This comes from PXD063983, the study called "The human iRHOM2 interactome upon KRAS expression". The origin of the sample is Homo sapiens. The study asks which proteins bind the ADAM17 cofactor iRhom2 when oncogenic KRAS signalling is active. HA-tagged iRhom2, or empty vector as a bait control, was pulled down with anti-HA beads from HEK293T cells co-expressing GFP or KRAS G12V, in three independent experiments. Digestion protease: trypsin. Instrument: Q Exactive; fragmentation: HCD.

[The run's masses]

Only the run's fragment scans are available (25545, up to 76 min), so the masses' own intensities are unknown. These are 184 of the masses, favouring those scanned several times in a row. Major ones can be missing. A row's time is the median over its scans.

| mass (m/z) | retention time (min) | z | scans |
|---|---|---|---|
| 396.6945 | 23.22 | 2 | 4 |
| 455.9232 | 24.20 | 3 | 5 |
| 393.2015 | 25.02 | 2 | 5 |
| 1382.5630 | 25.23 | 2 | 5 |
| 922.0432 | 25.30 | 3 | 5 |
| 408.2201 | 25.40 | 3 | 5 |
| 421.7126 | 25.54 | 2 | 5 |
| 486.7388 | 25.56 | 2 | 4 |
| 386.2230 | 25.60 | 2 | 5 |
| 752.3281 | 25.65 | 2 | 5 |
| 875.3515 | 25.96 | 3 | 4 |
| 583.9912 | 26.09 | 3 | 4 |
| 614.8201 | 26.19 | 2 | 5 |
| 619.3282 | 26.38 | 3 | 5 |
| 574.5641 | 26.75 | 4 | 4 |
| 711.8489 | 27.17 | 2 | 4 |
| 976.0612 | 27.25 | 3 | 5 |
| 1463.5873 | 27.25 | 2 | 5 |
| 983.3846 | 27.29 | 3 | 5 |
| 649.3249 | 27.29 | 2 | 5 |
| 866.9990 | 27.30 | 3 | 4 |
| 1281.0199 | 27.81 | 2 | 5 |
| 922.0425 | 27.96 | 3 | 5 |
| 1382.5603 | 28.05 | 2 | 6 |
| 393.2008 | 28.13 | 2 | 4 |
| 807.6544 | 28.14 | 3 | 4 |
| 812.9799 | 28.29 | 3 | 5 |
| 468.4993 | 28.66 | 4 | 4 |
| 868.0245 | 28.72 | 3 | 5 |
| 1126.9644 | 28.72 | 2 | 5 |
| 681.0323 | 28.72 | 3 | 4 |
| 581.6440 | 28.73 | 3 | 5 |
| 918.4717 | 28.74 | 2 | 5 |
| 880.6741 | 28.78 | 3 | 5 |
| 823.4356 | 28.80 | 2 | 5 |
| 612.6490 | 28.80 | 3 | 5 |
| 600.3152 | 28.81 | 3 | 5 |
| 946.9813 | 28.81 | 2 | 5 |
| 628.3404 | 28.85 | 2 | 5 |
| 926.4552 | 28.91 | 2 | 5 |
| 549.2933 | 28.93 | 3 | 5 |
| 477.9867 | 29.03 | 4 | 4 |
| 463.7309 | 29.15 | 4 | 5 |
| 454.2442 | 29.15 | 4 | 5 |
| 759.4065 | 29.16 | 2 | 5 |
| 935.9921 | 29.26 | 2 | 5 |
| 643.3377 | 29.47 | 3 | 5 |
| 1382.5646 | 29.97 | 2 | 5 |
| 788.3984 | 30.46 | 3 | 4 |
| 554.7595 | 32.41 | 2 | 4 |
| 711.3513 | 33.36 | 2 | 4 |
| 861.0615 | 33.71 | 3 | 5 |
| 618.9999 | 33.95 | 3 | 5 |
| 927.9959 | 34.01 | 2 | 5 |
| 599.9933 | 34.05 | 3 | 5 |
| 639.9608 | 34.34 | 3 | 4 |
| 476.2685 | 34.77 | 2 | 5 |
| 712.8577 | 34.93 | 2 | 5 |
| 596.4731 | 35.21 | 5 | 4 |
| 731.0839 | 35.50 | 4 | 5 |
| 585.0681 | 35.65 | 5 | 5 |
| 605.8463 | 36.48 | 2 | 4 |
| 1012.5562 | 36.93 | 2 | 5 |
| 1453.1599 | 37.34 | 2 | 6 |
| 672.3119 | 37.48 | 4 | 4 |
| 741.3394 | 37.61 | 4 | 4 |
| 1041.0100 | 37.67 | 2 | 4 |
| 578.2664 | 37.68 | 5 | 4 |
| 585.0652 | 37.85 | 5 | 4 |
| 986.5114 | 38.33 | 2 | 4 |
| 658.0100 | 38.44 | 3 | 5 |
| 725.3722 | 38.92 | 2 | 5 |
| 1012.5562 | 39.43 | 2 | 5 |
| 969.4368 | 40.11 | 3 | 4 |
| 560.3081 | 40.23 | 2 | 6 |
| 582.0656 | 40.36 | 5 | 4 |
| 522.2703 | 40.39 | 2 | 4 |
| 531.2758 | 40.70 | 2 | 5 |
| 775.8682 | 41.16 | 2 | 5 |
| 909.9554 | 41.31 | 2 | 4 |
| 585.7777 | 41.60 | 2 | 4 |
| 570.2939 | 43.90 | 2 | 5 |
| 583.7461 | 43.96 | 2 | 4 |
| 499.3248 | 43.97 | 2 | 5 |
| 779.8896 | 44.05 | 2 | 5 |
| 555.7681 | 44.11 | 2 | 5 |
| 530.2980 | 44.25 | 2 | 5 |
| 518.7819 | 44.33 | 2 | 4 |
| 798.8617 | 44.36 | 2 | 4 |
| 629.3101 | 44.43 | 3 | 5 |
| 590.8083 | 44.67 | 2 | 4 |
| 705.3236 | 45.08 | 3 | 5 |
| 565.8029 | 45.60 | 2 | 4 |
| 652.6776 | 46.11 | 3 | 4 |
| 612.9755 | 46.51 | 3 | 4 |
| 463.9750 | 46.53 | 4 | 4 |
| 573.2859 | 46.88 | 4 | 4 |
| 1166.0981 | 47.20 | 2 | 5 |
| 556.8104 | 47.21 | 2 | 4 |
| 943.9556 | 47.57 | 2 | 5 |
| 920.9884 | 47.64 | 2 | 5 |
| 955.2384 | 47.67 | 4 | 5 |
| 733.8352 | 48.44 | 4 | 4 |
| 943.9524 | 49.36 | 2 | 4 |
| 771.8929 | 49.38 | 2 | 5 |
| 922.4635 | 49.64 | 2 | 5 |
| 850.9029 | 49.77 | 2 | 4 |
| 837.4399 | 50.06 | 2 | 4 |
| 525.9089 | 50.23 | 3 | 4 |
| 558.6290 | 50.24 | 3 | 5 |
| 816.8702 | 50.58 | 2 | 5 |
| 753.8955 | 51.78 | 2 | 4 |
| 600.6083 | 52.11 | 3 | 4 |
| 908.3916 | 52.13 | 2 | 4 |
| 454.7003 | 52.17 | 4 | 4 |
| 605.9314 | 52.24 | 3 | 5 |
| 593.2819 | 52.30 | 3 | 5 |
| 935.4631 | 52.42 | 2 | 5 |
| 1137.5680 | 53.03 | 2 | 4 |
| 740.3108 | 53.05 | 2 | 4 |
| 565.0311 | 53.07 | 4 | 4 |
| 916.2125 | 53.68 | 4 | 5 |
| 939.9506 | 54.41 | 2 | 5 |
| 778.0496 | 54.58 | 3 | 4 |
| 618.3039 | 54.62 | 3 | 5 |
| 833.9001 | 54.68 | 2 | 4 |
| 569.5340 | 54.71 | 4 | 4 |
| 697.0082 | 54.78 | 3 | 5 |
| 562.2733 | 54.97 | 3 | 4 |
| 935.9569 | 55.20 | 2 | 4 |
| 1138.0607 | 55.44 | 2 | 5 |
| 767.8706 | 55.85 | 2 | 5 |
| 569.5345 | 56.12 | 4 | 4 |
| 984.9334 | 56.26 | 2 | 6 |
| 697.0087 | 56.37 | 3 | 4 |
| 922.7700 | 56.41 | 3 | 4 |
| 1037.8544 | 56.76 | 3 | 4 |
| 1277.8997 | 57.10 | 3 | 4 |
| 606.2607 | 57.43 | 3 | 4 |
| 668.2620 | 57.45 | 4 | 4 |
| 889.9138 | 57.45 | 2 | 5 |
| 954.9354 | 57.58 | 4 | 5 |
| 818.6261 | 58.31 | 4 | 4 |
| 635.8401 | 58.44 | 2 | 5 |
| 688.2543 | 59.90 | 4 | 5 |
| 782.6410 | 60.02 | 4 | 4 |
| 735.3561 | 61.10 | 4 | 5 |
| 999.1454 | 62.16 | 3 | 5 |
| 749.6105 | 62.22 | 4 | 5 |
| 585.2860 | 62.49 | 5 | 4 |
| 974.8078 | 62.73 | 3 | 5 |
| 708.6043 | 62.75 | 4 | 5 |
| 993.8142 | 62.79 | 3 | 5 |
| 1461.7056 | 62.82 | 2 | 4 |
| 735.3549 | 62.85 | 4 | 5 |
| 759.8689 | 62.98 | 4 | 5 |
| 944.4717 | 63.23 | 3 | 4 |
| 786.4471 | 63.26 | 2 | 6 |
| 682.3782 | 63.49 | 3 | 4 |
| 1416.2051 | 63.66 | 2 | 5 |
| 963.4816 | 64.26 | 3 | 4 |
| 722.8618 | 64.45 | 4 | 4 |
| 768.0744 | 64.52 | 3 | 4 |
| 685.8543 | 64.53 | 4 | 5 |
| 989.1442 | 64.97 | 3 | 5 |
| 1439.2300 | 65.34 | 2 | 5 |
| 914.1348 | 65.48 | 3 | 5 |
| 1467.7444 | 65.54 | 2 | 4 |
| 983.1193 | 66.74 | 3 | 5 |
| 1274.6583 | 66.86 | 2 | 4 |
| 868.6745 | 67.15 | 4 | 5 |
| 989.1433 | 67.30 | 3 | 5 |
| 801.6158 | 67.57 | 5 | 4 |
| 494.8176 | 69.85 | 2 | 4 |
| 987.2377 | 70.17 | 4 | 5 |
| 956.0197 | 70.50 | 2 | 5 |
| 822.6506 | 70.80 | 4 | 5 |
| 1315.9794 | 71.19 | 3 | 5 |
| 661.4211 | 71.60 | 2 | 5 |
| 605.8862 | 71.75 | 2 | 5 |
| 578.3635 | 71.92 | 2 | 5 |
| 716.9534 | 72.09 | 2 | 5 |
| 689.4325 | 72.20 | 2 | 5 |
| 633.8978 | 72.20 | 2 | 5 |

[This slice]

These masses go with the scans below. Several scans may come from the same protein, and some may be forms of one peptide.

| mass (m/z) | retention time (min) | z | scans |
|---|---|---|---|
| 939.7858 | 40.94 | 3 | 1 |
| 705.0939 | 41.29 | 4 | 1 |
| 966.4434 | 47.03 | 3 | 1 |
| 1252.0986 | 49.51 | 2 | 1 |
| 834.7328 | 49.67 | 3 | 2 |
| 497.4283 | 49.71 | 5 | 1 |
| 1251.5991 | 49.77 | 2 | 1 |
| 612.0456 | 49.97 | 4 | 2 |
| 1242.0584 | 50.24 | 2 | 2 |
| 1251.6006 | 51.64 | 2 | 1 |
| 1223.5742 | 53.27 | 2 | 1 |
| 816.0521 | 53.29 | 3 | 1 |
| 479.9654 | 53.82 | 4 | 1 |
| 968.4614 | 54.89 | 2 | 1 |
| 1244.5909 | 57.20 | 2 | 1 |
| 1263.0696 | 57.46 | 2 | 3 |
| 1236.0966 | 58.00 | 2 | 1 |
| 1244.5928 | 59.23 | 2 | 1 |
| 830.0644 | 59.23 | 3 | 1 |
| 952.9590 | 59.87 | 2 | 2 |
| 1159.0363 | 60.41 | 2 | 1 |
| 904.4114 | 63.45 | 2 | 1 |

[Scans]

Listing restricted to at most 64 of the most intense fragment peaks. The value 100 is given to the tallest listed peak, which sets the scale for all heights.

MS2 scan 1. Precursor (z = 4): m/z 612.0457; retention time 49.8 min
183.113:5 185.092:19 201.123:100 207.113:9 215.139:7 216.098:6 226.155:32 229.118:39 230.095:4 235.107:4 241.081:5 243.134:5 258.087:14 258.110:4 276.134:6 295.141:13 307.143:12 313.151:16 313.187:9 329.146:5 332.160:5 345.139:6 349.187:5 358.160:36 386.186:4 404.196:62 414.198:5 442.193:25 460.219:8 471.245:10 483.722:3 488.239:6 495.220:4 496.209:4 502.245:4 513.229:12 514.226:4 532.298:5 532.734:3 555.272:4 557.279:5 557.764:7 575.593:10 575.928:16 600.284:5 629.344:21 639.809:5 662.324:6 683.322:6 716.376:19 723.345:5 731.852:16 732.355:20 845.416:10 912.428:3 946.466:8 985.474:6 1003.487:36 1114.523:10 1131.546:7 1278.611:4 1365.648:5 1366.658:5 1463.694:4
Peptide matches: {"DLELPSQEAPSFQGTESPKPC[Carbamidomethyl]K": 0.99}
Explained peaks:
- PS internal, 185.092
- a2+, 201.123
- SF-CO internal, 207.113
- LE-CO internal, 215.139
- SQ internal, 216.098
- PK internal, 226.155
- b2+, 229.118
- SF internal, 235.107
- LE internal, 243.134
- QE internal, 258.110
- FQ internal, 276.134
- PSQ-H2O internal, 295.141
- y2+, 307.143
- PSQ internal, 313.151
- SPK internal, 313.187
- QEA internal, 329.146
- PSF internal, 332.160
- SQE internal, 345.139
- b3+, 358.160
- y3-H2O+, 386.186
- y3+, 404.196
- PSQE internal, 442.193
- PSFQ internal, 460.219
- b4+, 471.245
- y13+++, 488.239
- y9++, 502.245
- PSQEA internal, 513.229
- y10-NH3++, 557.764
- y5+, 629.344
- y11++, 639.809
- y12++, 683.322
- y6+, 716.376
- y13-NH3++, 723.345
- y13++, 731.852
- y13++ isotope, 732.355
- y7+, 845.416
- b8+, 912.428
- y8+, 946.466
- y9-H2O+, 985.474
- y9+, 1003.487
- y10-NH3+, 1114.523
- y10+, 1131.546
- y11+, 1278.611
- y12+, 1365.648
- y12+ isotope, 1366.658

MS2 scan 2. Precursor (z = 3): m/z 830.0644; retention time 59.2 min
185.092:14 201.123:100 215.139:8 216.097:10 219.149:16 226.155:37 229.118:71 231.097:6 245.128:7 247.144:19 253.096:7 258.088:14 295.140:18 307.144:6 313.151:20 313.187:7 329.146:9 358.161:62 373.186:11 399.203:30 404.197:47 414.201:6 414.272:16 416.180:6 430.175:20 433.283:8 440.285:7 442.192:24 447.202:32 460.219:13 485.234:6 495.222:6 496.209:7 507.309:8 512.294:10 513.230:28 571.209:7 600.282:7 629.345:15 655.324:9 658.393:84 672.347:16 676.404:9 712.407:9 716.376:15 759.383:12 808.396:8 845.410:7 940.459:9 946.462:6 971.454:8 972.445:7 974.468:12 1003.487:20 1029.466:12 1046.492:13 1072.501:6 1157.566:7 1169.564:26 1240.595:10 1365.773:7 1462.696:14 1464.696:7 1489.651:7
Peptide matches: no reliable match

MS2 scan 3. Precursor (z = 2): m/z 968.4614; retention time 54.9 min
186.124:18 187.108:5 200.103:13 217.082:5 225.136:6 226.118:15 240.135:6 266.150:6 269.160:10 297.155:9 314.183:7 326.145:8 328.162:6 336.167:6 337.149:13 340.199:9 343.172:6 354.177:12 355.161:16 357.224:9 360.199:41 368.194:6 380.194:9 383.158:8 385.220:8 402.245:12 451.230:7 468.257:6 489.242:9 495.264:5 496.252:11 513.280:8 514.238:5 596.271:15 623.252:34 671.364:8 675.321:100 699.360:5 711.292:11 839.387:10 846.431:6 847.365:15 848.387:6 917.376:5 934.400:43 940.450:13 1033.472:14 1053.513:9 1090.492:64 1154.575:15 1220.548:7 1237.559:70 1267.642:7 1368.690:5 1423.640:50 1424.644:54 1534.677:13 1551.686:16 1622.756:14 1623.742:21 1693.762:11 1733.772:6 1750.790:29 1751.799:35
Peptide matches: {"[Carbamidomethyl]-KGAAQWFGVSGDWEGQR": 0.85}
Explained peaks:
- b1+, 186.124
- VS internal, 187.108
- AQ internal, 200.103
- b2-H2O+, 225.136
- b2-NH3+, 226.118
- b3-NH3+, 297.155
- b3+, 314.183
- GAAQ internal, 328.162
- y3-NH3+, 343.172
- a4+, 357.224
- y3+, 360.199
- b4-NH3+, 368.194
- b4+, 385.220
- y4+, 489.242
- b5-H2O+, 495.264
- b5-NH3+, 496.252
- b5+, 513.280
- a6+, 671.364
- y5+, 675.321
- b6+, 699.360
- b7+, 846.431
- y7+, 847.365
- y8-NH3+, 917.376
- y8+, 934.400
- y9+, 1033.472
- y10+, 1090.492
- y11+, 1237.559
- y12+, 1423.640
- y12+ isotope, 1424.644
- y13-NH3+, 1534.677
- y13+, 1551.686
- y15+, 1693.762
- y16-NH3+, 1733.772
- y16+, 1750.790
- y16+ isotope, 1751.799

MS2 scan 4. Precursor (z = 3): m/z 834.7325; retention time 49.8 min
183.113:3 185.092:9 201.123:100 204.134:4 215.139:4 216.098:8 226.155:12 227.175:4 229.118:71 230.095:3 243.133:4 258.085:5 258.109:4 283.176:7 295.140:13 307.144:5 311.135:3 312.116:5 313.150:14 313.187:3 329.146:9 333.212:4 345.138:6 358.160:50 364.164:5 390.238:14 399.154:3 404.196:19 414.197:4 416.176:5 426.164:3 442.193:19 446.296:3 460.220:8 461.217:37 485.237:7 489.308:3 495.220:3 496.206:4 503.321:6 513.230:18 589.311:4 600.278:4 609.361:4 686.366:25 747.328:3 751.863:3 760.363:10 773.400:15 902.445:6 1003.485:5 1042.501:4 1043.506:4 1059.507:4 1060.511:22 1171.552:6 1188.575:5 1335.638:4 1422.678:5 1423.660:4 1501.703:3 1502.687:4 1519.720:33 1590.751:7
Peptide matches: {"DLELPSQEAPSFQGTESPKPC[Carbamidomethyl]K[Carbamidomethyl]": 0.45, "DLELPSQEAPSFQGTESPK[Carbamidomethyl]PC[Carbamidomethyl]K": 0.25}
Positional isomers that this scan does not fully resolve.
Explained peaks (top candidate):
- PS internal, 185.092
- a2+, 201.123
- y1+, 204.134
- LE-CO internal, 215.139
- SQ internal, 216.098
- PK internal, 226.155
- b2+, 229.118
- LE internal, 243.133
- QE internal, 258.109
- PSQ-H2O internal, 295.140
- QEA-H2O internal, 311.135
- PSQ internal, 313.150
- SPK internal, 313.187
- QEA internal, 329.146
- SQE internal, 345.138
- b3+, 358.160
- y2+, 364.164
- SQEA internal, 416.176
- PSQE internal, 442.193
- PSFQ internal, 460.220
- y3+, 461.217
- PSQEA internal, 513.230
- y4+, 589.311
- y5+, 686.366
- y13++, 760.363
- y6+, 773.400
- y7+, 902.445
- y8+, 1003.485
- y9-H2O+, 1042.501
- y9-H2O+ isotope, 1043.506
- y9+, 1060.511
- y10-NH3+, 1171.552
- y10+, 1188.575
- y11+, 1335.638
- y12+, 1422.678
- y13-H2O+, 1501.703
- y13-NH3+, 1502.687
- y13+, 1519.720
- y14+, 1590.751

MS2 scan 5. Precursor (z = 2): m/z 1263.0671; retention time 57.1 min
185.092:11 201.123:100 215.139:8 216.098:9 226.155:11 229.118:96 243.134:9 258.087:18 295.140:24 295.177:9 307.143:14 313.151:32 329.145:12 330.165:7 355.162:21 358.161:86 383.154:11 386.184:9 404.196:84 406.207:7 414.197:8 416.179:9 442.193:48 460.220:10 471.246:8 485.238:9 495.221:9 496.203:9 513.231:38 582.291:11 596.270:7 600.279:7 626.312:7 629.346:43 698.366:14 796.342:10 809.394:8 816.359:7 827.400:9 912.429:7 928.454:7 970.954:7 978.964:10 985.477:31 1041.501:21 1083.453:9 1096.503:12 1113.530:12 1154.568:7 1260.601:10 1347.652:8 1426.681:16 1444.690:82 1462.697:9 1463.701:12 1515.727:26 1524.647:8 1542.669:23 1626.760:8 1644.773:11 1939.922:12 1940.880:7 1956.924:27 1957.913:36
Against scan 1, this peptide measures about 79.97 Da heavier. Recurring here: scan 1's b2+, b3+, b4+, b8+, y2+, y3+ and y5+. Moved by the same mass: scan 1's y6+ to 796.342, y9+ to 1083.453.
Peptide matches: {"DLELPSQEAPSFQGTES[Phospho]PKPC[Carbamidomethyl]K": 0.99}
Explained peaks:
- PS internal, 185.092
- a2+, 201.123
- LE-CO internal, 215.139
- SQ internal, 216.098
- PK internal, 226.155
- b2+, 229.118
- LE internal, 243.134
- PSQ-H2O internal, 295.140
- y2+, 307.143
- PSQ internal, 313.151
- QEA internal, 329.145
- a3+, 330.165
- b3+, 358.161
- y3-H2O+, 386.184
- y3+, 404.196
- SQEA internal, 416.179
- PSQE internal, 442.193
- PSFQ internal, 460.220
- b4+, 471.246
- PSQEA internal, 513.231
- y5+, 629.346
- y6-H3PO4+, 698.366
- y6+, 796.342
- y7-H3PO4+, 827.400
- b8+, 912.429
- y8-H3PO4+, 928.454
- y18-H3PO4++, 978.964
- y9-H3PO4+, 985.477
- y9+, 1083.453
- y10-H3PO4+, 1113.530
- y11-H3PO4+, 1260.601
- y13-H3PO4+, 1444.690
- y14-H3PO4+, 1515.727
- y13-H2O+, 1524.647
- y13+, 1542.669
- y15-H3PO4+, 1644.773
- y18-H3PO4+, 1956.924
- y18-H3PO4+ isotope, 1957.913

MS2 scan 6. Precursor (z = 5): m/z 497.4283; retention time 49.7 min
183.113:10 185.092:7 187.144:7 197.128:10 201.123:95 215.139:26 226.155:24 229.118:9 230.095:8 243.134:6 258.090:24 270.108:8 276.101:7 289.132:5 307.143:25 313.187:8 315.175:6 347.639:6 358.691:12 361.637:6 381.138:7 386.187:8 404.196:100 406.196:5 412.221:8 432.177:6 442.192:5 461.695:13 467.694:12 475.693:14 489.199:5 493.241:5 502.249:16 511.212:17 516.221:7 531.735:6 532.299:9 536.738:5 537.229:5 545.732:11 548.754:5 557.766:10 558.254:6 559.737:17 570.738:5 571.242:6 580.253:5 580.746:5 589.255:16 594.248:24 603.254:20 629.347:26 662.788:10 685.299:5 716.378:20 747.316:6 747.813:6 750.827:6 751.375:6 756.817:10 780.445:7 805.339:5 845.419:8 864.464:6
Peptide matches: {"DLELPSQEAPSFQGTESPKPC[Carbamidomethyl]K with a calcium ion in place of two protons (+37.947 Da); the site is not settled": 0.40}
Explained peaks:
- PS internal, 185.092
- a2+, 201.123
- LE-CO internal, 215.139
- PK internal, 226.155
- b2+, 229.118
- PC[Carbamidomethyl]-CO internal, 230.095
- LE internal, 243.134
- PC[Carbamidomethyl] internal, 258.090
- y2-H2O+, 289.132
- y2+, 307.143
- SPK internal, 313.187
- y5++, 315.175
- y6++, 358.691
- y3-H2O+, 386.187
- y3+, 404.196
- y9-H2O++, 493.241
- y9++, 502.249
- y10-NH3++, 557.766
- y5+, 629.347
- y6+, 716.378
- y7+, 845.419

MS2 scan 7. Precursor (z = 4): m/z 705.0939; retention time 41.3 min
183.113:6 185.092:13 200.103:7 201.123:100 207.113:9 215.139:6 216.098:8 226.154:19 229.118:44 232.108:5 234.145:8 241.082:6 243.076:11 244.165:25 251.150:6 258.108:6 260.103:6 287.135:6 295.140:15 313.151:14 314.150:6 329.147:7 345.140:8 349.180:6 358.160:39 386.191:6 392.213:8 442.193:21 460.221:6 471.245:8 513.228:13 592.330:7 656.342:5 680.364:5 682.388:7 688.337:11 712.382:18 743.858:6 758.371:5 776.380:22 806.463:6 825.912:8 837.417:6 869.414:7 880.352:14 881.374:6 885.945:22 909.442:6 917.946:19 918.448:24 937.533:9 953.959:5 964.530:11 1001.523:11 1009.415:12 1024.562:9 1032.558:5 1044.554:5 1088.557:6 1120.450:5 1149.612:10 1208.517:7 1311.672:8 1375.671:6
Against scan 1, the neutral mass is about 372.19 Da heavier. Shared peaks include that scan's b2+, b3+ and b4+. Moved by the same mass, divided by the ion's charge: that scan's y3+ to 776.380 (y6+ here), y5+ to 1001.523 (y8+ here), y6+ to 1088.557 (y9+ here), y9+ to 1375.671 (y12+ here), y9++ to 688.337 (y12++ here).
Peptide matches: {"DLELPSQEAPSFQGTESPKPC[Carbamidomethyl]KM[Oxidation]PK": 0.90}
Explained peaks:
- PS internal, 185.092
- a2+, 201.123
- SQ internal, 216.098
- y2-H2O+, 226.154
- b2+, 229.118
- y2+, 244.165
- QE internal, 258.108
- QGT internal, 287.135
- PSQ-H2O internal, 295.140
- PSQ internal, 313.151
- QEA internal, 329.147
- SQE internal, 345.140
- b3+, 358.160
- PSQE internal, 442.193
- PSFQ internal, 460.221
- b4+, 471.245
- PSQEA internal, 513.228
- y12-CH4SO++, 656.342
- y12++, 688.337
- y6-CH4SO+, 712.382
- y13-NH3++, 743.858
- PKPC[Carbamidomethyl]KM[Oxidation] internal, 758.371
- y6+, 776.380
- y15-CH4SO++, 837.417
- y15++, 869.414
- y16-CH4SO++, 885.945
- y16++, 917.946
- y16++ isotope, 918.448
- y8-CH4SO+, 937.533
- y8+, 1001.523
- y9-CH4SO+, 1024.562
- y9+, 1088.557
- y12-CH4SO+, 1311.672
- y12+, 1375.671

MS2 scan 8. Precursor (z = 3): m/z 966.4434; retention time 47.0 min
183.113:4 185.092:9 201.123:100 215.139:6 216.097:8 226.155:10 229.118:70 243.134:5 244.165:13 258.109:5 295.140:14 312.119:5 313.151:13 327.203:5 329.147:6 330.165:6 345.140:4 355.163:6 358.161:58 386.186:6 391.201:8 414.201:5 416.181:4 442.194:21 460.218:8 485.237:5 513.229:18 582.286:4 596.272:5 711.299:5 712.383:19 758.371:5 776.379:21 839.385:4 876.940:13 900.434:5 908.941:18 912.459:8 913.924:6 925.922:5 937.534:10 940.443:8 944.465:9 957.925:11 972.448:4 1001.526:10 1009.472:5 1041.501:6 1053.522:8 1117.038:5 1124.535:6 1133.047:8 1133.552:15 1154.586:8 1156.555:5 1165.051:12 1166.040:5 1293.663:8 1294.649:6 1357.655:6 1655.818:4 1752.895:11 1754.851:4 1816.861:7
Against scan 7, this peptide measures about 79.96 Da heavier. Shared peaks include scan 7's b2+, b3+, y2+, y6+ and y8+. Moved by the same mass, divided by the ion's charge: scan 7's y16++ to 957.925.
Peptide matches: {"DLELPSQEAPSFQGTES[Phospho]PKPC[Carbamidomethyl]KM[Oxidation]PK": 0.75, "DLELPSQEAPSFQGT[Phospho]ESPKPC[Carbamidomethyl]KM[Oxidation]PK": 0.10}
Positional isomers that this scan does not fully resolve.
Explained peaks (top candidate):
- PS internal, 185.092
- a2+, 201.123
- LE-CO internal, 215.139
- SQ internal, 216.097
- y2-H2O+, 226.155
- b2+, 229.118
- LE internal, 243.134
- y2+, 244.165
- QE internal, 258.109
- PSQ-H2O internal, 295.140
- PSQ internal, 313.151
- y3-CH4SO+, 327.203
- QEA internal, 329.147
- a3+, 330.165
- SQE internal, 345.140
- b3+, 358.161
- KPC[Carbamidomethyl] internal, 386.186
- y3+, 391.201
- PSQE internal, 442.194
- PSFQ internal, 460.218
- PSQEA internal, 513.229
- y6-CH4SO+, 712.383
- PKPC[Carbamidomethyl]KM[Oxidation] internal, 758.371
- y6+, 776.379
- y16-H3PO4++, 908.941
- y16-CH4SO++, 925.922
- y8-CH4SO+, 937.534
- y17-H3PO4++, 944.465
- y16++, 957.925
- y8+, 1001.526
- y21-H3PO4++, 1165.051
- y12-H3PO4+, 1357.655
- y16-H3PO4+, 1816.861

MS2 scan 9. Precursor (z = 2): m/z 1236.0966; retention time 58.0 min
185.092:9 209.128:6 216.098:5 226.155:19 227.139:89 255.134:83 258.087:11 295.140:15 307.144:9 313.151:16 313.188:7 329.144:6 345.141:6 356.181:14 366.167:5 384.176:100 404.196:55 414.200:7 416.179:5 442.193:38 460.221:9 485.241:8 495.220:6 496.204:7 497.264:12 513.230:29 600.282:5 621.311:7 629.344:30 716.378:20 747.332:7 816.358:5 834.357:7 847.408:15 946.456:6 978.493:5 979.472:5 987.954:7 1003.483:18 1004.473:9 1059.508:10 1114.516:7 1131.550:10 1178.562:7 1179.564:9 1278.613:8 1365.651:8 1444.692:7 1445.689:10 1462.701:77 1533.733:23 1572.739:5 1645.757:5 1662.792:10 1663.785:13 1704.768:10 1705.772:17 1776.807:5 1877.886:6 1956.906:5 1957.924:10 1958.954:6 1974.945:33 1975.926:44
Compared with scan 1, the neutral mass is about 26.02 Da heavier. Recurring here: that scan's y3+, y5+, y6+, y8+, y9+, y10+, y11+ and y12+. Moved by the same mass: scan 1's b3+ to 384.176, b4+ to 497.264.
Peptide matches: {"[Delta:H(2)C(2)]-DLELPSQEAPSFQGTESPKPC[Carbamidomethyl]K": 0.85}
Explained peaks:
- PS internal, 185.092
- SQ internal, 216.098
- PK internal, 226.155
- a2+, 227.139
- b2+, 255.134
- PSQ-H2O internal, 295.140
- y2+, 307.144
- PSQ internal, 313.151
- SPK internal, 313.188
- QEA internal, 329.144
- SQE internal, 345.141
- a3+, 356.181
- b3-H2O+, 366.167
- b3+, 384.176
- y3+, 404.196
- SQEA internal, 416.179
- PSQE internal, 442.193
- PSFQ internal, 460.221
- b4+, 497.264
- PSQEA internal, 513.230
- y5+, 629.344
- y6+, 716.378
- y8+, 946.456
- y18++, 987.954
- y9+, 1003.483
- y10-NH3+, 1114.516
- y10+, 1131.550
- y11+, 1278.613
- y12+, 1365.651
- y13-H2O+, 1444.692
- y13-NH3+, 1445.689
- y13+, 1462.701
- y14+, 1533.733
- y15-NH3+, 1645.757
- y15+, 1662.792
- y15+ isotope, 1663.785
- y17+, 1877.886
- y18-H2O+, 1956.906
- y18-NH3+, 1957.924
- y18+, 1974.945

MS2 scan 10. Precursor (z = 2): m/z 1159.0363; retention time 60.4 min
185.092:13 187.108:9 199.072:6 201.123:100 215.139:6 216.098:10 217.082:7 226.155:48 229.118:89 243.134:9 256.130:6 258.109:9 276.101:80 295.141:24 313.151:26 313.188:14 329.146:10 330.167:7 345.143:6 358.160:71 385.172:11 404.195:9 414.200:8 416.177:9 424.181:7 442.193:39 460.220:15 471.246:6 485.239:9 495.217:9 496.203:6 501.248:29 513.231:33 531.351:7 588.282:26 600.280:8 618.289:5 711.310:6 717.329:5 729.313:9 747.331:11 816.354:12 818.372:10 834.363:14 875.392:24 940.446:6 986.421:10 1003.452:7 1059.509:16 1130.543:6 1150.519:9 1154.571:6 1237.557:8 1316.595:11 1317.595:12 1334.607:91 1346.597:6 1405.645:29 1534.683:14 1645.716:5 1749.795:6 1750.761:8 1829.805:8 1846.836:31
Relative to scan 1, the neutral mass is about 128.10 Da lighter. Shared peaks include scan 1's b2+, b3+ and b4+. Moved by the same mass: scan 1's y3+ to 276.101 (y2+ here), y5+ to 501.248 (y4+ here), y6+ to 588.282 (y5+ here), y7+ to 717.329 (y6+ here), y8+ to 818.372 (y7+ here).
Peptide matches: {"DLELPSQEAPSFQGTESPKPC[Carbamidomethyl]": 0.99}
Explained peaks:
- PS internal, 185.092
- ES-H2O internal, 199.072
- a2+, 201.123
- LE-CO internal, 215.139
- SQ internal, 216.098
- ES internal, 217.082
- PK internal, 226.155
- b2+, 229.118
- LE internal, 243.134
- APS internal, 256.130
- QE internal, 258.109
- y2+, 276.101
- PSQ-H2O internal, 295.141
- PSQ internal, 313.151
- SPK internal, 313.188
- QEA internal, 329.146
- a3+, 330.167
- SQE internal, 345.143
- b3+, 358.160
- EAPS internal, 385.172
- y3+, 404.195
- SQEA internal, 416.177
- PSQE internal, 442.193
- PSFQ internal, 460.220
- b4+, 471.246
- y4+, 501.248
- PSQEA internal, 513.231
- y5+, 588.282
- PSFQGT internal, 618.289
- y6+, 717.329
- y7+, 818.372
- y8+, 875.392
- y9-NH3+, 986.421
- y9+, 1003.452
- y10+, 1150.519
- y11+, 1237.557
- y12-H2O+, 1316.595
- y12-H2O+ isotope, 1317.595
- y12+, 1334.607
- y13+, 1405.645
- y14+, 1534.683
- y15-NH3+, 1645.716
- y17-NH3+, 1829.805
- y17+, 1846.836

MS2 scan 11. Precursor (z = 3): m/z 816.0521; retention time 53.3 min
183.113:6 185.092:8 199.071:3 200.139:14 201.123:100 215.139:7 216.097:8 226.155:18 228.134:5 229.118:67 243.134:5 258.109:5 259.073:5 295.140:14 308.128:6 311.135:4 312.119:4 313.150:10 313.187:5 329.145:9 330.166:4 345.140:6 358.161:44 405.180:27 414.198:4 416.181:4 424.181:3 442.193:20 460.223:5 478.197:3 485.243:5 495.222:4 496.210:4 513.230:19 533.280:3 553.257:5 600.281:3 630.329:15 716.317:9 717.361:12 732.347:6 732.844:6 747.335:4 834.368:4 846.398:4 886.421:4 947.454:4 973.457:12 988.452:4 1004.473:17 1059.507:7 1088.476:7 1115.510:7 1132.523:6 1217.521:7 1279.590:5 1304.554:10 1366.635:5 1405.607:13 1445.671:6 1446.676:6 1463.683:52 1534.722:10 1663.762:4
Peptide matches: no peptide assigned

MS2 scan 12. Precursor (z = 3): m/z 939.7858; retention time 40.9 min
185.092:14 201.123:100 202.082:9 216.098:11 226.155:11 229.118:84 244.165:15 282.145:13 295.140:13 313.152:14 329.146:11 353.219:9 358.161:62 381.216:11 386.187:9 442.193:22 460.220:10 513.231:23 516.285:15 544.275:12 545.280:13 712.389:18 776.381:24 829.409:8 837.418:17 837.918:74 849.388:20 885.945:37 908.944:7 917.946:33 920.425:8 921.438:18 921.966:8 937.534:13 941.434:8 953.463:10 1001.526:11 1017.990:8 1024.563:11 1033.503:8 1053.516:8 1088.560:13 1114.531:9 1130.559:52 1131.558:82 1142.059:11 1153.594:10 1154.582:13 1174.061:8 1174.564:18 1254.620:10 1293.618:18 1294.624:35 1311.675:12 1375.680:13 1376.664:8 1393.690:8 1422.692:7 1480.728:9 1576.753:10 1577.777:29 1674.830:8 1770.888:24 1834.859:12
The same neutral mass as scan 7, in a different charge state and at about the same time. Recurring here: scan 7's b2+, b3+, y2+, y6+, y8+, y9+, y12+ and y16++.
Peptide matches: {"DLELPSQEAPSFQGTESPKPC[Carbamidomethyl]KM[Oxidation]PK": 0.90}
Explained peaks:
- a2+, 201.123
- y2-H2O+, 226.155
- b2+, 229.118
- y2+, 244.165
- PSQ-H2O internal, 295.140
- PSQ internal, 313.152
- QEA internal, 329.146
- b3+, 358.161
- KPC[Carbamidomethyl] internal, 386.187
- PSQE internal, 442.193
- PSFQ internal, 460.220
- PSQEA internal, 513.231
- y6+, 776.381
- y16-CH4SO++, 885.945
- y16-H2O++, 908.944
- y16++, 917.946
- y8-CH4SO+, 937.534
- y17++, 953.463
- y8+, 1001.526
- y18++, 1017.990
- y9-CH4SO+, 1024.563
- y9+, 1088.560
- y21-CH4SO++, 1142.059
- y21++, 1174.061
- y21++ isotope, 1174.564
- y12-CH4SO+, 1311.675
- y12+, 1375.680
- y16-CH4SO+, 1770.888

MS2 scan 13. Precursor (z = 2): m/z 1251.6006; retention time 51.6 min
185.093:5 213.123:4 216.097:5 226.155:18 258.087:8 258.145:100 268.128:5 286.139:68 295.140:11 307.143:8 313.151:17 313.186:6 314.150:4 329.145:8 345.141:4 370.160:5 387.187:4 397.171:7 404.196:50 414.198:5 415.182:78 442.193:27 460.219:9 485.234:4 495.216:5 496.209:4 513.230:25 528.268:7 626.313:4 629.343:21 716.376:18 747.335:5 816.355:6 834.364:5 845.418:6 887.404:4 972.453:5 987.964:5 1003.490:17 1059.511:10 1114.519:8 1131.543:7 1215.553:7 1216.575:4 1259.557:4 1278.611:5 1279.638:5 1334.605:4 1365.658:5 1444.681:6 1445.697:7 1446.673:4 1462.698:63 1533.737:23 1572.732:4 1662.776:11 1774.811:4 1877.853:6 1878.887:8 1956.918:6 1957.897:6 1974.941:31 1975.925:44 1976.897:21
Relative to scan 1, this peptide measures about 57.03 Da heavier. The peaks in common include scan 1's y3+, y5+, y6+, y7+, y9+, y10+, y11+ and y12+. Moved by the same mass: that scan's b4+ to 528.268.
Peptide matches: {"[Carbamidomethyl]-DLELPSQEAPSFQGTESPKPC[Carbamidomethyl]K": 0.50, "D[Carbamidomethyl]LELPSQEAPSFQGTESPKPC[Carbamidomethyl]K": 0.20}
Positional isomers that this scan does not fully resolve.
Explained peaks (top candidate):
- PS internal, 185.093
- SQ internal, 216.097
- PK internal, 226.155
- a2+, 258.145
- b2-H2O+, 268.128
- b2+, 286.139
- PSQ-H2O internal, 295.140
- y2+, 307.143
- PSQ internal, 313.151
- SPK internal, 313.186
- QEA internal, 329.145
- SQE internal, 345.141
- a3+, 387.187
- b3-H2O+, 397.171
- y3+, 404.196
- b3+, 415.182
- PSQE internal, 442.193
- PSFQ internal, 460.219
- PSQEA internal, 513.230
- b4+, 528.268
- y5+, 629.343
- y6+, 716.376
- y7+, 845.418
- y16-NH3++, 887.404
- y18++, 987.964
- y9+, 1003.490
- y10-NH3+, 1114.519
- y10+, 1131.543
- y11+, 1278.611
- y12+, 1365.658
- y13-H2O+, 1444.681
- y13+, 1462.698
- y14+, 1533.737
- y15+, 1662.776
- y17+, 1877.853
- y18-H2O+, 1956.918
- y18-NH3+, 1957.897

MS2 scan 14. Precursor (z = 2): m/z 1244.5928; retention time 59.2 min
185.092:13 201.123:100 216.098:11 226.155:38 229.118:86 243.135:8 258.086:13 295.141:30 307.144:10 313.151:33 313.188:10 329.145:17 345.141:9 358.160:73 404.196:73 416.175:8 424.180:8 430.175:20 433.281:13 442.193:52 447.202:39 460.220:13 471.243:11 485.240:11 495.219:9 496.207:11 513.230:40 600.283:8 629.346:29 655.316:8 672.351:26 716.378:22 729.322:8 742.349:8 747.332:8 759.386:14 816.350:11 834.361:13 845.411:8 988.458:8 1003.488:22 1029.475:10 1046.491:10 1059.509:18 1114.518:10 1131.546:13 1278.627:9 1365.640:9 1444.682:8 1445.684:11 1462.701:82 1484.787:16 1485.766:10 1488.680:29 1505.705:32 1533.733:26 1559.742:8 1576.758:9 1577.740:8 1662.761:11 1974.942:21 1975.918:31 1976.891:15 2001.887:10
Peptide matches: none found

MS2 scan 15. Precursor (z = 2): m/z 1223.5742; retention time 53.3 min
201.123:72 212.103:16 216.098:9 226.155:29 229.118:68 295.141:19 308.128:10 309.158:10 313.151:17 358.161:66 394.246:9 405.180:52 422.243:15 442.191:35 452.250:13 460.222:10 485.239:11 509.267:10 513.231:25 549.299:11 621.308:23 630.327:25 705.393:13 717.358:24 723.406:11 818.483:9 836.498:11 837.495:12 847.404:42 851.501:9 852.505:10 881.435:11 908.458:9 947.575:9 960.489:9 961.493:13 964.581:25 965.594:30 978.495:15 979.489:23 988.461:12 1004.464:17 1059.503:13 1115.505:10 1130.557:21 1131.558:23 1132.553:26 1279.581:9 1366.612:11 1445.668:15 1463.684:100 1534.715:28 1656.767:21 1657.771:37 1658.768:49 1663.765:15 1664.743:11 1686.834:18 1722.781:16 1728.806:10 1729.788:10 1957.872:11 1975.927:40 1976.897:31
Peptide matches: not identified

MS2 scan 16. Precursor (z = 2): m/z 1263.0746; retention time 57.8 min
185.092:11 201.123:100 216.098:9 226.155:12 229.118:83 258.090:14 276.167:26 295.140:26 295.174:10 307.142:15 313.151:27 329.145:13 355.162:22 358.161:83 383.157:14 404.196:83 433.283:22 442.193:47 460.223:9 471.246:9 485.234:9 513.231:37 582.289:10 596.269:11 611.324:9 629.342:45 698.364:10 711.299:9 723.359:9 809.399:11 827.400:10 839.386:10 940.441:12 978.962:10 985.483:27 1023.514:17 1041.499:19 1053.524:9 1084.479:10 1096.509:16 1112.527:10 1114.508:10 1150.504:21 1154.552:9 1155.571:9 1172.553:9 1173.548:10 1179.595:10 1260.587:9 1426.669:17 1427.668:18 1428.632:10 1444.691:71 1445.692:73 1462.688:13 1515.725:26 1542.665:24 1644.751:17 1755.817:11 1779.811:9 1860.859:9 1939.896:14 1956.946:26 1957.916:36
The same precursor as scan 5. The peaks in common include that scan's b2+, b3+, b4+, y2+, y3+, y5+ and y13+.
Peptide matches: {"DLELPSQEAPSFQGTES[Phospho]PKPC[Carbamidomethyl]K": 0.95}
Explained peaks:
- PS internal, 185.092
- a2+, 201.123
- SQ internal, 216.098
- PK internal, 226.155
- b2+, 229.118
- PC[Carbamidomethyl] internal, 258.090
- PSQ-H2O internal, 295.140
- y2+, 307.142
- PSQ internal, 313.151
- QEA internal, 329.145
- b3+, 358.161
- y3+, 404.196
- PSQE internal, 442.193
- b4+, 471.246
- PSQEA internal, 513.231
- y5+, 629.342
- y6-H3PO4+, 698.364
- y7-H3PO4+, 827.400
- y18-H3PO4++, 978.962
- y9-H3PO4+, 985.483
- y19++, 1084.479
- y13-H3PO4+, 1444.691
- y13-H3PO4+ isotope, 1445.692
- y14-H3PO4+, 1515.725
- y13+, 1542.665

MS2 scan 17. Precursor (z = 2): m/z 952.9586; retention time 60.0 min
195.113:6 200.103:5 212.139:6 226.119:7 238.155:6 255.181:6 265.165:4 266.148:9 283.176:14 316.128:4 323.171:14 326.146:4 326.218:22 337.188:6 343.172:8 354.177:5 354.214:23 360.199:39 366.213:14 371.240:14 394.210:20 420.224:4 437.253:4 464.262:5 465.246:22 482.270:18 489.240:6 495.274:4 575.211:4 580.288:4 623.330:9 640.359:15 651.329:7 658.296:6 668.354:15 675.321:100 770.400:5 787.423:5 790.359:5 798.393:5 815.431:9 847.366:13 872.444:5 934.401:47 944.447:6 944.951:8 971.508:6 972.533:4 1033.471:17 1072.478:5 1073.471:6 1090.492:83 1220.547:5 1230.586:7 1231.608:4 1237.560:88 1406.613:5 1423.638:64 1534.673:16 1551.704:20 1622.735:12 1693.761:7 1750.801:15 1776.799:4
Relative to scan 3, the neutral mass is about 31.01 Da lighter. Recurring here: that scan's y8+, y9+, y10+, y11+, y12+, y13+, y15+ and y16+. Moved by the same mass: scan 3's b3+ to 283.176, b4+ to 354.214, b5+ to 482.270, b6+ to 668.354, b7+ to 815.431.
Peptide matches: {"[Delta:H(2)C(2)]-KGAAQWFGVSGDWEGQR": 0.90}
Explained peaks:
- b2-NH3+, 195.113
- AQ internal, 200.103
- b2+, 212.139
- a3+, 255.181
- b3-H2O+, 265.165
- b3-NH3+, 266.148
- b3+, 283.176
- WE internal, 316.128
- a4+, 326.218
- b4-NH3+, 337.188
- y3-NH3+, 343.172
- b4+, 354.214
- y3+, 360.199
- b5-H2O+, 464.262
- b5-NH3+, 465.246
- b5+, 482.270
- y4+, 489.240
- a6+, 640.359
- b6-NH3+, 651.329
- y5-NH3+, 658.296
- b6+, 668.354
- y5+, 675.321
- a7+, 787.423
- y6+, 790.359
- b7-NH3+, 798.393
- b7+, 815.431
- y7+, 847.366
- b8+, 872.444
- y8+, 934.401
- p-NH3++, 944.447
- p-NH3++ isotope, 944.951
- b9+, 971.508
- y9+, 1033.471
- y10-H2O+, 1072.478
- y10-NH3+, 1073.471
- y10+, 1090.492
- y11-NH3+, 1220.547
- b12+, 1230.586
- y11+, 1237.560
- y12-NH3+, 1406.613
- y12+, 1423.638
- y13-NH3+, 1534.673
- y13+, 1551.704
- y14+, 1622.735
- y15+, 1693.761
- y16+, 1750.801

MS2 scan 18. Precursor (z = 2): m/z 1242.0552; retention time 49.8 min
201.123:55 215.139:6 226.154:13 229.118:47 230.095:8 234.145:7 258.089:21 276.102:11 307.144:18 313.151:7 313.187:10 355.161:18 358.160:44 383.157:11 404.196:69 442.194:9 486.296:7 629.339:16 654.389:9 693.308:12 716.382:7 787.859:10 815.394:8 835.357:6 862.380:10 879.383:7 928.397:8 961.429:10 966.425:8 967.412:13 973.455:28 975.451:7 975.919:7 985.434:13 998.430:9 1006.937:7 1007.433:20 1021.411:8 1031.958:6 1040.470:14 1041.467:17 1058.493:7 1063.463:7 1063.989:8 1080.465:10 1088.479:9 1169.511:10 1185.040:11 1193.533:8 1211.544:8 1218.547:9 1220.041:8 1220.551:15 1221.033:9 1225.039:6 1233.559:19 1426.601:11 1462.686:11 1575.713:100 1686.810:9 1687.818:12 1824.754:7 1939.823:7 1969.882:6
Peptide matches: {"DLELPSQEAPSFQGTESPKPC[Carbamidomethyl]K with a calcium ion in place of two protons (+37.947 Da) (unlocalised)": 0.40}
Explained peaks:
- a2+, 201.123
- b2+, 229.118
- y2+, 307.144
- PSQ internal, 313.151
- SPK internal, 313.187
- b3+, 358.160
- y3+, 404.196
- y5+, 629.339
- y6+, 716.382
- y18-NH3++, 998.430
- y18++, 1006.937
- b9+, 1021.411
- b19-NH3++, 1031.958
- b19++, 1040.470
- y19++, 1063.463
- b20-NH3++, 1080.465
- p-NH3++, 1233.559
- y13+, 1462.686

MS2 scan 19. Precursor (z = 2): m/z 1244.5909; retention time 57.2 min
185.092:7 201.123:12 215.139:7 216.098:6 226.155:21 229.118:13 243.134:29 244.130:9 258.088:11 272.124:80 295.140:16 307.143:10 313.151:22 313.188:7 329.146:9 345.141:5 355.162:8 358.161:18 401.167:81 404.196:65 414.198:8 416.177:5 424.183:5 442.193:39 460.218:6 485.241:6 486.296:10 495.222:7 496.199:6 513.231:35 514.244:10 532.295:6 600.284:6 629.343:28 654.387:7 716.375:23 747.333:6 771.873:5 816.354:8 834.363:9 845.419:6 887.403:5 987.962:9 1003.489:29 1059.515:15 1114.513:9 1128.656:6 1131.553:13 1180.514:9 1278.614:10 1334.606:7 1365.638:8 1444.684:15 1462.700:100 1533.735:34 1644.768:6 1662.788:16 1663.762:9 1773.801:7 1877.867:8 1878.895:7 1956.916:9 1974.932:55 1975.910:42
Against scan 1, the neutral mass is about 43.01 Da heavier. Recurring here: scan 1's y3+, y5+, y6+, y7+, y9+, y10+, y11+ and y12+. Moved by the same mass: that scan's b2+ to 272.124, b3+ to 401.167.
Peptide matches: {"[Carbamyl]-DLELPSQEAPSFQGTESPKPC[Carbamidomethyl]K": 0.85}
Explained peaks:
- PS internal, 185.092
- LE-CO internal, 215.139
- SQ internal, 216.098
- PK internal, 226.155
- LE internal, 243.134
- a2+, 244.130
- b2+, 272.124
- PSQ-H2O internal, 295.140
- y2+, 307.143
- PSQ internal, 313.151
- SPK internal, 313.188
- QEA internal, 329.146
- SQE internal, 345.141
- b3+, 401.167
- y3+, 404.196
- SQEA internal, 416.177
- PSQE internal, 442.193
- PSFQ internal, 460.218
- PSQEA internal, 513.231
- y4+, 532.295
- y5+, 629.343
- y6+, 716.375
- y7+, 845.419
- y16-NH3++, 887.403
- y18++, 987.962
- y9+, 1003.489
- y10-NH3+, 1114.513
- y10+, 1131.553
- y11+, 1278.614
- y12+, 1365.638
- y13-H2O+, 1444.684
- y13+, 1462.700
- y14+, 1533.735
- y15-H2O+, 1644.768
- y15+, 1662.788
- y16-NH3+, 1773.801
- y17+, 1877.867
- y18+, 1974.932

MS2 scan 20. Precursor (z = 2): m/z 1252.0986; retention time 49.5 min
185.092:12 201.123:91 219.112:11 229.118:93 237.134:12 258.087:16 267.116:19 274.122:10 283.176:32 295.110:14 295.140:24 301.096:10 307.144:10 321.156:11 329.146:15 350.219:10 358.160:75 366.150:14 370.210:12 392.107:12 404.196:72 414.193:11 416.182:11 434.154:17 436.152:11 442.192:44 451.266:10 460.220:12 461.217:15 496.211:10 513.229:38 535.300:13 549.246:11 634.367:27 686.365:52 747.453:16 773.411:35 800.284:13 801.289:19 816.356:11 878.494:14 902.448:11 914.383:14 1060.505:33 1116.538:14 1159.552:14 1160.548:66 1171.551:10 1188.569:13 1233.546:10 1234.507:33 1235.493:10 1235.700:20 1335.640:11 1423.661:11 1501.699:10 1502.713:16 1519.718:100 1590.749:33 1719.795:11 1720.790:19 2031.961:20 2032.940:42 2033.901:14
Peptide matches: {"DLELPSQEAPSFQGTESPK[Carboxymethyl]PC[Carbamidomethyl]K": 0.35}
Explained peaks:
- a2+, 201.123
- b2+, 229.118
- y2+, 307.144
- QEA internal, 329.146
- b3+, 358.160
- y3+, 404.196
- PSQE internal, 442.192
- PSFQ internal, 460.220
- PSQEA internal, 513.229
- y10-H2O+, 1171.551
- y12+, 1423.661
- y15+, 1720.790
- y18+, 2032.940

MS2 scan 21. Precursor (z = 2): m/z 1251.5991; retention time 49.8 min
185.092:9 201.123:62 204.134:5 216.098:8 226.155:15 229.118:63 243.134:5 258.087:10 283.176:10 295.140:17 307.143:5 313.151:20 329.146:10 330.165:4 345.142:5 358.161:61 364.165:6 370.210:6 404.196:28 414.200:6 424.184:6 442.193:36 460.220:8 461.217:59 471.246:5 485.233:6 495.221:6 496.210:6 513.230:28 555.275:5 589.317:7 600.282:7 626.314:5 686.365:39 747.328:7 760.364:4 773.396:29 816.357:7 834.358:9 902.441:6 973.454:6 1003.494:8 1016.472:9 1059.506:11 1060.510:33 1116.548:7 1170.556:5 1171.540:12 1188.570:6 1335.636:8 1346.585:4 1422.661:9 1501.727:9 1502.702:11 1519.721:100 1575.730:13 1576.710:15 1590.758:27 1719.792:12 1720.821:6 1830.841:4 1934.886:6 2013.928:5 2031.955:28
Compared with scan 1, this peptide measures about 57.03 Da heavier. Shared peaks include scan 1's b2+, b3+ and b4+. Shifted by that mass: that scan's y2+ to 364.165, y3+ to 461.217, y5+ to 686.365, y6+ to 773.396, y7+ to 902.441.
Peptide matches: {"DLELPSQEAPSFQGTESPKPC[Carbamidomethyl]K[Carbamidomethyl]": 0.50, "DLELPSQEAPSFQGTESPK[Carbamidomethyl]PC[Carbamidomethyl]K": 0.20}
Positional isomers that this scan does not fully resolve.
Explained peaks (top candidate):
- PS internal, 185.092
- a2+, 201.123
- y1+, 204.134
- SQ internal, 216.098
- PK internal, 226.155
- b2+, 229.118
- LE internal, 243.134
- PSQ-H2O internal, 295.140
- PSQ internal, 313.151
- QEA internal, 329.146
- a3+, 330.165
- SQE internal, 345.142
- b3+, 358.161
- y2+, 364.165
- PSQE internal, 442.193
- PSFQ internal, 460.220
- y3+, 461.217
- b4+, 471.246
- PSQEA internal, 513.230
- y4+, 589.317
- y5+, 686.365
- y13++, 760.364
- y6+, 773.396
- y7+, 902.441
- y8+, 1003.494
- y18++, 1016.472
- y9+, 1060.510
- y10-H2O+, 1170.556
- y10-NH3+, 1171.540
- y10+, 1188.570
- y11+, 1335.636
- y12+, 1422.661
- y13-NH3+, 1502.702
- y13+, 1519.721
- y14+, 1590.758
- y15+, 1719.792
- y16-NH3+, 1830.841
- y17+, 1934.886
- y18-H2O+, 2013.928
- y18+, 2031.955

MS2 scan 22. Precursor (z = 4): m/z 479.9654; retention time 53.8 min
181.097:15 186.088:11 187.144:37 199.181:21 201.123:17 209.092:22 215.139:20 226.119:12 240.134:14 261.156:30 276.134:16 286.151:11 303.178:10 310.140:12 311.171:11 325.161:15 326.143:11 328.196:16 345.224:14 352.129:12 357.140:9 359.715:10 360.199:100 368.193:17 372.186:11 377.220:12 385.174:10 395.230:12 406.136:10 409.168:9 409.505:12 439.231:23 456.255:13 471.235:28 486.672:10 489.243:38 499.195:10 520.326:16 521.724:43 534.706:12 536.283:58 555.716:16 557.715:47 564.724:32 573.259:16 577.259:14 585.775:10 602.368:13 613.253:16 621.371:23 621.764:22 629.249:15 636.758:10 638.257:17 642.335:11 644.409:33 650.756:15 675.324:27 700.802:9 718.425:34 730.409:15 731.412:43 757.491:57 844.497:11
Compared with scan 3, this peptide measures about 19.08 Da lighter. The peaks in common include that scan's y3+, y4+ and y5+.
Peptide matches: {"KGAAQWFGVSGDWEGQR with a calcium ion in place of two protons (+37.947 Da); the site is not settled": 0.90}
Explained peaks:
- b3-NH3+, 240.134
- y2-NH3+, 286.151
- y2+, 303.178
- b4-NH3+, 311.171
- b4+, 328.196
- y3+, 360.199
- y6-NH3++, 406.136
- b5-NH3+, 439.231
- b5+, 456.255
- y4-H2O+, 471.235
- y8++, 486.672
- y4+, 489.243
- y10-H2O++, 555.716
- y10++, 564.724
- b12-NH3++, 613.253
- b12++, 621.764
- y11-H2O++, 629.249
- y11++, 638.257
- b6+, 642.335
- y5+, 675.324

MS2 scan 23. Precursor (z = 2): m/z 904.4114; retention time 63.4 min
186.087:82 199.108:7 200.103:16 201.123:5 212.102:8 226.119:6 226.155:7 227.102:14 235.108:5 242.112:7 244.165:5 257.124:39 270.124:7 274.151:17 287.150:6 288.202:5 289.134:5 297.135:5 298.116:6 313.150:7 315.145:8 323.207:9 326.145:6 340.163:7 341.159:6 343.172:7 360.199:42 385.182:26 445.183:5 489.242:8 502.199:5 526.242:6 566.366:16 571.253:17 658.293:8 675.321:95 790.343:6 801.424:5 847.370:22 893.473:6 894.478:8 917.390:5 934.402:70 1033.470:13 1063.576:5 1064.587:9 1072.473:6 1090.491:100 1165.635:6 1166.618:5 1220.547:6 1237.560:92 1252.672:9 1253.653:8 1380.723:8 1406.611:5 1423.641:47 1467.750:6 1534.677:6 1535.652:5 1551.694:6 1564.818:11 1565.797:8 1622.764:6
Compared with scan 3, this peptide measures about 128.10 Da lighter. The peaks in common include scan 3's y5+, y7+, y8+, y9+, y10+, y11+, y12+ and y13+. Moved by the same mass: scan 3's b3+ to 186.087 (b2+ here), b4+ to 257.124 (b3+ here), b5+ to 385.182 (b4+ here).
Peptide matches: {"[Carbamidomethyl]-GAAQWFGVSGDWEGQR": 0.75}
Explained peaks:
- b2+, 186.087
- AQ internal, 200.103
- b3+, 257.124
- QW-CO internal, 287.150
- QW internal, 315.145
- y3-NH3+, 343.172
- y3+, 360.199
- b4+, 385.182
- y4+, 489.242
- y5-NH3+, 658.293
- y5+, 675.321
- y6+, 790.343
- y7+, 847.370
- y8+, 934.402
- y9+, 1033.470
- y10-H2O+, 1072.473
- y10+, 1090.491
- y11+, 1237.560
- y12-NH3+, 1406.611
- y12+, 1423.641
- y13-NH3+, 1534.677
- y13+, 1551.694

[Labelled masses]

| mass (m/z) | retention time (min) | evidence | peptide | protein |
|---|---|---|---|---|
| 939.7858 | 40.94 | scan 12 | DLELPSQEAPSFQGTESPKPC[Carbamidomethyl]KM[Oxidation]PK | RHBDF2 |
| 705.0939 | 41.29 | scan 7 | DLELPSQEAPSFQGTESPKPC[Carbamidomethyl]KM[Oxidation]PK | RHBDF2 |
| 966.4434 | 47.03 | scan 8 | DLELPSQEAPSFQGTES[Phospho]PKPC[Carbamidomethyl]KM[Oxidation]PK (site uncertain) | RHBDF2 |
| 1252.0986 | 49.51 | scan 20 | DLELPSQEAPSFQGTESPK[Carboxymethyl]PC[Carbamidomethyl]K (only a guess) | RHBDF2, if the peptide is right |
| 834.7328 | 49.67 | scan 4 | DLELPSQEAPSFQGTESPKPC[Carbamidomethyl]K[Carbamidomethyl] (only a guess) | RHBDF2, if the peptide is right |
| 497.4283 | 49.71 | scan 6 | DLELPSQEAPSFQGTESPKPC[Carbamidomethyl]K + a calcium ion in place of two protons (+37.947 Da) (site open) (only a guess) | RHBDF2, if the peptide is right |
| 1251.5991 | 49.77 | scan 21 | DLELPSQEAPSFQGTESPKPC[Carbamidomethyl]K[Carbamidomethyl] (uncertain) | RHBDF2, if the peptide is right |
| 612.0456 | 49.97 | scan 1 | DLELPSQEAPSFQGTESPKPC[Carbamidomethyl]K | RHBDF2 |
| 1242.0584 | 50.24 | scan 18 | DLELPSQEAPSFQGTESPKPC[Carbamidomethyl]K + a calcium ion in place of two protons (+37.947 Da) (site open) (only a guess) | RHBDF2, if the peptide is right |
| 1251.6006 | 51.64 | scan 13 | [Carbamidomethyl]-DLELPSQEAPSFQGTESPKPC[Carbamidomethyl]K (uncertain) | RHBDF2, if the peptide is right |
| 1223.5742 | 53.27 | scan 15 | unknown | - |
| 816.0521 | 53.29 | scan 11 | unknown | - |
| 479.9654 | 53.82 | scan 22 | KGAAQWFGVSGDWEGQR, carrying a calcium ion in place of two protons (+37.947 Da) at an undetermined site | RHBDF2 |
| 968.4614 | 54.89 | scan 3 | [Carbamidomethyl]-KGAAQWFGVSGDWEGQR | RHBDF2 |
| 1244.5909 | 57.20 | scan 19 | [Carbamyl]-DLELPSQEAPSFQGTESPKPC[Carbamidomethyl]K | RHBDF2 |
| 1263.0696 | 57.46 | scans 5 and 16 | DLELPSQEAPSFQGTES[Phospho]PKPC[Carbamidomethyl]K | RHBDF2 |
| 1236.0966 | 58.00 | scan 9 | [Delta:H(2)C(2)]-DLELPSQEAPSFQGTESPKPC[Carbamidomethyl]K | RHBDF2 |
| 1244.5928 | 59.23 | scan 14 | unknown | - |
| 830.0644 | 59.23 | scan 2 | unknown | - |
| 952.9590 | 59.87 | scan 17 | [Delta:H(2)C(2)]-KGAAQWFGVSGDWEGQR | RHBDF2 |
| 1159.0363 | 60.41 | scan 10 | DLELPSQEAPSFQGTESPKPC[Carbamidomethyl] | RHBDF2 |
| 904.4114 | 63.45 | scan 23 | [Carbamidomethyl]-GAAQWFGVSGDWEGQR (uncertain) | RHBDF2, if the peptide is right |

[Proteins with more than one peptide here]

- Scans 1, 3, 5, 7, 8, 9, 10, 12, 16, 17, 19 and 22: 4 peptides of Inactive rhomboid protein 2 (RHBDF2, Q6PJF5). These scans cover residues 120-136 and 161-185 of its 856 residues. Scans 4, 6, 13, 18, 20, 21 and 23 may belong here too.